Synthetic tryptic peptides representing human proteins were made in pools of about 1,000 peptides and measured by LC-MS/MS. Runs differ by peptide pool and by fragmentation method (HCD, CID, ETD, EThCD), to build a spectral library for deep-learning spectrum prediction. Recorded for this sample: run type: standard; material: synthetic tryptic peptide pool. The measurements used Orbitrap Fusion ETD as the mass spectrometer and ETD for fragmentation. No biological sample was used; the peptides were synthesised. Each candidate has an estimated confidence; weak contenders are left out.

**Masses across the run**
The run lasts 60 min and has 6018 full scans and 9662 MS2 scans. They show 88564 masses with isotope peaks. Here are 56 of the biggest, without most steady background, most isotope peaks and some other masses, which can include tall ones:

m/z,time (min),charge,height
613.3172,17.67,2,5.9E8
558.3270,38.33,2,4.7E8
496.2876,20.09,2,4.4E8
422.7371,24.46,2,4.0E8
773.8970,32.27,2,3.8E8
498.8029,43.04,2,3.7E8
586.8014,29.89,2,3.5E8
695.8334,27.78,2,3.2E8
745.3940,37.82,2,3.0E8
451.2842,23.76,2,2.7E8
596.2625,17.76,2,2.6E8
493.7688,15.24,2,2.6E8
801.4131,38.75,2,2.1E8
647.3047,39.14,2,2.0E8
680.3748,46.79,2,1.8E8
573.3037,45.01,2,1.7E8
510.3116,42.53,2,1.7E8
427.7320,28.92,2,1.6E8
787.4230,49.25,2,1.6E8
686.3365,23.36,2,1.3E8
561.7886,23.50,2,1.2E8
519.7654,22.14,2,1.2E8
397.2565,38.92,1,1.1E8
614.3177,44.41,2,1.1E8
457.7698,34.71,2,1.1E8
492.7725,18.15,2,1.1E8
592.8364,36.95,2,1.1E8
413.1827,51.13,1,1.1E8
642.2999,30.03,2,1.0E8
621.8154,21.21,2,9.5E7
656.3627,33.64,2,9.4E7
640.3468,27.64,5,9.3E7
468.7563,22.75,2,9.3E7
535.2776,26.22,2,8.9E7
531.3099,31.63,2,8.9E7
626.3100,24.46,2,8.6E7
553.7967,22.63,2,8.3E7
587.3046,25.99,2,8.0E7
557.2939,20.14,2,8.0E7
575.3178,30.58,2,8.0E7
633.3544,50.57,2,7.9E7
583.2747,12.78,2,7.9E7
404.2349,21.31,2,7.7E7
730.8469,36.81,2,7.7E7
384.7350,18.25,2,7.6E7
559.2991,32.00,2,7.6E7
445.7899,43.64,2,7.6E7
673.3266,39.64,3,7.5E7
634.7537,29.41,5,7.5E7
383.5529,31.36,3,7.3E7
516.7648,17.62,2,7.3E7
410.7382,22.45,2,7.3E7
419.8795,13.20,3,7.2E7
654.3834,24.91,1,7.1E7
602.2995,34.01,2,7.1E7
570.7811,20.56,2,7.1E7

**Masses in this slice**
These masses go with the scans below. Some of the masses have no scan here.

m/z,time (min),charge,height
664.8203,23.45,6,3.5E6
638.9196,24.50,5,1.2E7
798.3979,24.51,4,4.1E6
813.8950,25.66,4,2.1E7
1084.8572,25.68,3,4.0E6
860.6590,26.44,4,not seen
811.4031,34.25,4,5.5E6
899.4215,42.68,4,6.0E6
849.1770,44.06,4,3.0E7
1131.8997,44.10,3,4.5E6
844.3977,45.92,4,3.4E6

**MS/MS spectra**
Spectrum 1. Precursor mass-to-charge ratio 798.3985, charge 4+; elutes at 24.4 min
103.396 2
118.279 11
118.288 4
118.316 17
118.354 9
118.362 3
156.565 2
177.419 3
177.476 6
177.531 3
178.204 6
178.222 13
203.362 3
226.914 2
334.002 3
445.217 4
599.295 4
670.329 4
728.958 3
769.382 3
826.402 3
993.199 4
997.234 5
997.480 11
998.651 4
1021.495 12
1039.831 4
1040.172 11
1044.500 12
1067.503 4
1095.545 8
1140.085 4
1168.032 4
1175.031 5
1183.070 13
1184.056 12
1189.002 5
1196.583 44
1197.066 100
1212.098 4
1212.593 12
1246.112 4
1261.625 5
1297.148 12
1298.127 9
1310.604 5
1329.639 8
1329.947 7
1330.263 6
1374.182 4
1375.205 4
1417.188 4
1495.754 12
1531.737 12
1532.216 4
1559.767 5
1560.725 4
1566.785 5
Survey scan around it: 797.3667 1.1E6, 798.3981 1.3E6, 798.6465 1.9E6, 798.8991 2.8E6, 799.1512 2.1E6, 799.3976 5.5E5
Best hit: GERGLDGFPGKPGDTGQQGRPGPSGVAGPQGEK (fairly confident)
Fragment assignments: 445.217 z4+ | 599.295 z6+ | 670.329 z7+ | 769.382 z8+ | 826.402 z9+ | 1039.831 z32+++ | 1040.172 z32+++ isotope | 1067.503 z12+ | 1140.085 c23++ | 1212.098 c25++ | 1212.593 c25++ isotope | 1261.625 c26++ | 1297.148 c27++ | 1374.182 c29++

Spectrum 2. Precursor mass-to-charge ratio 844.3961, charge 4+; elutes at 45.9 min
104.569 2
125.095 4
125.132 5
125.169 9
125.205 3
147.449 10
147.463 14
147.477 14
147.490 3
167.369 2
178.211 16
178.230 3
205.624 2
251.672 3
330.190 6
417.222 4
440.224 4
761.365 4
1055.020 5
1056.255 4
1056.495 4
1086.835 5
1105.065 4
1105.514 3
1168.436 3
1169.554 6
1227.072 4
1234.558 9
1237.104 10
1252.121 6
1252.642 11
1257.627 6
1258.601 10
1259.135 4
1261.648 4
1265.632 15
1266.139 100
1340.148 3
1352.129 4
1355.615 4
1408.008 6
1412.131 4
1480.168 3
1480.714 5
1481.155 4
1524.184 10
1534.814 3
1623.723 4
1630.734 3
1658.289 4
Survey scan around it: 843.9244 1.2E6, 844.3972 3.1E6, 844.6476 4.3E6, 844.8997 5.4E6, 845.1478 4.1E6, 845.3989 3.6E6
Best hit: TSPHFSSYDEGPLDVSMAATNLENQLHSAQK (tentative)
Fragment assignments: 330.190 z3+ | 417.222 z4+ | 440.224 c4+ | 761.365 c7+ | 1169.554 c22++ | 1265.632 z11+ | 1480.168 c27++

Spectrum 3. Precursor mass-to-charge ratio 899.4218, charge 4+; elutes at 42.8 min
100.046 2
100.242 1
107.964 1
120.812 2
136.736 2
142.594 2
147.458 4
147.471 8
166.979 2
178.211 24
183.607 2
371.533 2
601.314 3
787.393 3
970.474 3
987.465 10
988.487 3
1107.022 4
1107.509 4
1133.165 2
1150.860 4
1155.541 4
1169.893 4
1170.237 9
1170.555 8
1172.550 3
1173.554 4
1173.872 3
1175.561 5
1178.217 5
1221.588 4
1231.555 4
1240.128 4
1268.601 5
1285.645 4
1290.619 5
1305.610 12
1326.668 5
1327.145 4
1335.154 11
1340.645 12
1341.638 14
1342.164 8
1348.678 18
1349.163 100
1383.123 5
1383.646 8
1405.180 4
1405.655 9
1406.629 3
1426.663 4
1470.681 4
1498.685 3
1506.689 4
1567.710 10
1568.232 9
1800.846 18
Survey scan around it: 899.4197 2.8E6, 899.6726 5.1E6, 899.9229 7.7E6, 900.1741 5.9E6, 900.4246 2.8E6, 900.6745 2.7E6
Best hit: EFLGHWEAM(ox)PEPTVSPVNASDIHWSSSSLPDR (fairly confident)
Fragment assignments: 601.314 c5+ | 787.393 c6+ | 987.465 c8+ | 1107.022 c20++ | 1155.541 z10+ | 1231.555 c10+ | 1268.601 z11+ | 1340.645 z25++ | 1383.646 z12+ | 1470.681 z13+

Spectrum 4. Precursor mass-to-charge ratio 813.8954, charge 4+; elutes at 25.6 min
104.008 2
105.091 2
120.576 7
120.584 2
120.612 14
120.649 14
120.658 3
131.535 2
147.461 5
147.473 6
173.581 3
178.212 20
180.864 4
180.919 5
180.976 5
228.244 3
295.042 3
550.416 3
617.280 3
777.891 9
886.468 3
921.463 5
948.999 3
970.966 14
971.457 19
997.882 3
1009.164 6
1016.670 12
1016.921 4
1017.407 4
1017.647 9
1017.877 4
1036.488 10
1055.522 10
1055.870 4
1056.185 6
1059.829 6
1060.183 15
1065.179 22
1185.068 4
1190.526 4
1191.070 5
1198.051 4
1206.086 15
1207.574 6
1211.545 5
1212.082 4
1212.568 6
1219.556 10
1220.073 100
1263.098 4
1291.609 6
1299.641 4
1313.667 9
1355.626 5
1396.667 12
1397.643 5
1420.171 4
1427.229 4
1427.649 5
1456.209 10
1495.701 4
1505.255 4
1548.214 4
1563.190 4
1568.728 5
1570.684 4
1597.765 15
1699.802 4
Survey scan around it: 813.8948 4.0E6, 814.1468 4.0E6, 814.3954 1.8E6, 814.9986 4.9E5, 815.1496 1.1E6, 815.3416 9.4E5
Best hit: EVLGQQGYIGHGGDPSSEPTSPASTPSTRSPR (fairly confident)
Fragment assignments: 777.891 z15++ | 970.966 z19++ | 1036.488 z31+++ | 1185.068 c24++ | 1263.098 z25++ | 1291.609 z26++ | 1313.667 c13+ | 1355.626 z27++ | 1456.209 c29++ | 1548.214 c31++ | 1699.802 c17+

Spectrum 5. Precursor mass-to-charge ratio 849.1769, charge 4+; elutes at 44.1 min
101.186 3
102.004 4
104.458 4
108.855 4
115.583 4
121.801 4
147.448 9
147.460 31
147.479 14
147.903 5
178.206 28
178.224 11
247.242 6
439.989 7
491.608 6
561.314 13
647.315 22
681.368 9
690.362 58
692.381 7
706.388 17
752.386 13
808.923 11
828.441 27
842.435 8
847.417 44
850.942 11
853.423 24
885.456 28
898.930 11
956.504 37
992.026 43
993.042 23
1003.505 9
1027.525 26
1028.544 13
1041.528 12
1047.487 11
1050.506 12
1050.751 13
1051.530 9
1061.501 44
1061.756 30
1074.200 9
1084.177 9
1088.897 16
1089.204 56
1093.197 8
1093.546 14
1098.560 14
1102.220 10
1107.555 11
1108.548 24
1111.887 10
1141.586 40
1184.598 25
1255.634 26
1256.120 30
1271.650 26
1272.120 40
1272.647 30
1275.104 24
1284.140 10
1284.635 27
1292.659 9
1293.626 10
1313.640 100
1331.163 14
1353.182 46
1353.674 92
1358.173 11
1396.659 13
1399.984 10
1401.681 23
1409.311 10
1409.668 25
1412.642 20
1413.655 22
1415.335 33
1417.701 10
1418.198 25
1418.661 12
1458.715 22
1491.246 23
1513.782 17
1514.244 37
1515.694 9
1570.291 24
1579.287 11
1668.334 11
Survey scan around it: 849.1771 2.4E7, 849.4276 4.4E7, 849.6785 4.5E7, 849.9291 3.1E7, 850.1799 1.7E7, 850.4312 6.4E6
Best hit: THLQPSFGAAHELPLTPPADPSYPYEFSPVK (confident)
Fragment assignments: 115.583 z2++ | 561.314 z5+ | 647.315 c12++ | 681.368 c6+ | 690.362 z6+ | 752.386 c14++ | 808.923 c15++ | 828.441 c7+ | 853.423 z7+ | 885.456 c8+ | 956.504 c9+ | 992.026 c19++ | 1027.525 c10+ | 1051.530 z19++ | 1141.586 c22++ | 1184.598 z21++ | 1255.634 z23++ | 1271.650 c24++ | 1284.140 z24++ | 1284.635 z24++ isotope | 1293.626 c12+ | 1313.640 y11+ | 1353.182 c25++ | 1353.674 c25++ isotope | 1412.642 z12+ | 1413.655 z12+H+ | 1417.701 c26++ | 1418.198 c26++ isotope | 1491.246 c27++ | 1570.291 z29++

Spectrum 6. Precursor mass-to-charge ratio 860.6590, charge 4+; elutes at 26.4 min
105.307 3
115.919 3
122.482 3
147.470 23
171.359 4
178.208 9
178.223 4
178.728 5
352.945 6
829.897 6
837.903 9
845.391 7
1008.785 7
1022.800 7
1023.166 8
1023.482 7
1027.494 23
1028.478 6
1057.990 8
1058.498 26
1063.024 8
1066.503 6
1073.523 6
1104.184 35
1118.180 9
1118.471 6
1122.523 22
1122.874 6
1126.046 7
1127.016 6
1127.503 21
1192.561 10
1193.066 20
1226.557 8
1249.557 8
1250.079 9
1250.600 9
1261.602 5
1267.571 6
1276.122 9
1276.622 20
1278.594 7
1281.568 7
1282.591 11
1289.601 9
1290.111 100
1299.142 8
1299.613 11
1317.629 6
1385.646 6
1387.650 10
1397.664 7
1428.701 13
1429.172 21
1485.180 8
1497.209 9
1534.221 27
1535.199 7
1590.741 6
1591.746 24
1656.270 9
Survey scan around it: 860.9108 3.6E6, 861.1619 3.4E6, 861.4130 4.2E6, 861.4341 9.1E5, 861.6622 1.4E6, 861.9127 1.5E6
Best hit: IEDLPTSESTVHAQEQSPSATASNVATSHSTEK (fairly confident)
Fragment assignments: 829.897 z17++ | 1022.800 z30+++ | 1027.494 c19++ | 1057.990 z21++ | 1063.024 c20++ | 1073.523 y10+ | 1104.184 c32+++ | 1192.561 c23++ | 1193.066 c23++ isotope | 1226.557 z24++ | 1299.142 c25++ | 1317.629 z13+H+ | 1387.650 z14+ | 1397.664 c13+ | 1428.701 c28++ | 1497.209 c29++

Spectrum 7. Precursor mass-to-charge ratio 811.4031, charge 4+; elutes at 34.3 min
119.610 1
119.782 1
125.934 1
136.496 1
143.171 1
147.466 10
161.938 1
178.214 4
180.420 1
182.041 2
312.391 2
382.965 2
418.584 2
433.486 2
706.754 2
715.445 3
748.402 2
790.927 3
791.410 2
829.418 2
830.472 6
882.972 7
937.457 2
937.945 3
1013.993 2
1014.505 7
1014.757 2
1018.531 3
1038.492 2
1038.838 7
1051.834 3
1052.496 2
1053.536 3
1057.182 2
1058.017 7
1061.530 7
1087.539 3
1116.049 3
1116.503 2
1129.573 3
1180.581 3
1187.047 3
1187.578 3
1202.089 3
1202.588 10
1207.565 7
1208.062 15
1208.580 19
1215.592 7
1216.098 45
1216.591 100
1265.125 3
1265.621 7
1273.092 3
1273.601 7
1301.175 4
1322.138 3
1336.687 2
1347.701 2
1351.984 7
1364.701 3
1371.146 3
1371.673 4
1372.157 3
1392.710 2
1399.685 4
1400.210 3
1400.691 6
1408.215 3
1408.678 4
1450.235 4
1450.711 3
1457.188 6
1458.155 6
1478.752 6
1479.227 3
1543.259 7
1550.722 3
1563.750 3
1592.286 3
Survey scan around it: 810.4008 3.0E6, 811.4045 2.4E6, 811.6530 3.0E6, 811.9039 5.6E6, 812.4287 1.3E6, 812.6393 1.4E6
Best hit: KKGDGVLDSPDSGLPPSPSPSHWGLAAGGGGGER (fairly confident)
Fragment assignments: 715.445 c7+ | 790.927 c16++ | 829.418 z10+H+ | 830.472 c8+ | 882.972 c18++ | 1014.505 z22++ | 1018.531 c21++ | 1058.017 z23++ | 1087.539 y12+ | 1129.573 c11+ | 1207.565 z26++ | 1208.062 z26++ isotope | 1208.580 z13+ | 1265.125 c25++ | 1265.621 c25++ isotope | 1364.701 c28++ | 1371.146 z29++ | 1399.685 z30++ | 1408.678 y15+ | 1450.235 c31++ | 1457.188 z31++ | 1478.752 c32++ | 1543.259 c33++

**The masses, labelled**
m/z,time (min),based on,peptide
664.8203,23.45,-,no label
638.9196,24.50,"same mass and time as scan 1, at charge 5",GERGLDGFPGKPGDTGQQGRPGPSGVAGPQGEK
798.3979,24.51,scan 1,GERGLDGFPGKPGDTGQQGRPGPSGVAGPQGEK
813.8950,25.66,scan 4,EVLGQQGYIGHGGDPSSEPTSPASTPSTRSPR
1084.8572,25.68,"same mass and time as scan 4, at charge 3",EVLGQQGYIGHGGDPSSEPTSPASTPSTRSPR
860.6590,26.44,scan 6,IEDLPTSESTVHAQEQSPSATASNVATSHSTEK
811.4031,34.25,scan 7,KKGDGVLDSPDSGLPPSPSPSHWGLAAGGGGGER
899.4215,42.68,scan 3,EFLGHWEAM(ox)PEPTVSPVNASDIHWSSSSLPDR
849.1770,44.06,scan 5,THLQPSFGAAHELPLTPPADPSYPYEFSPVK
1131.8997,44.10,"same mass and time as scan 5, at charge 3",THLQPSFGAAHELPLTPPADPSYPYEFSPVK
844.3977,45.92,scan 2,TSPHFSSYDEGPLDVSMAATNLENQLHSAQK (uncertain)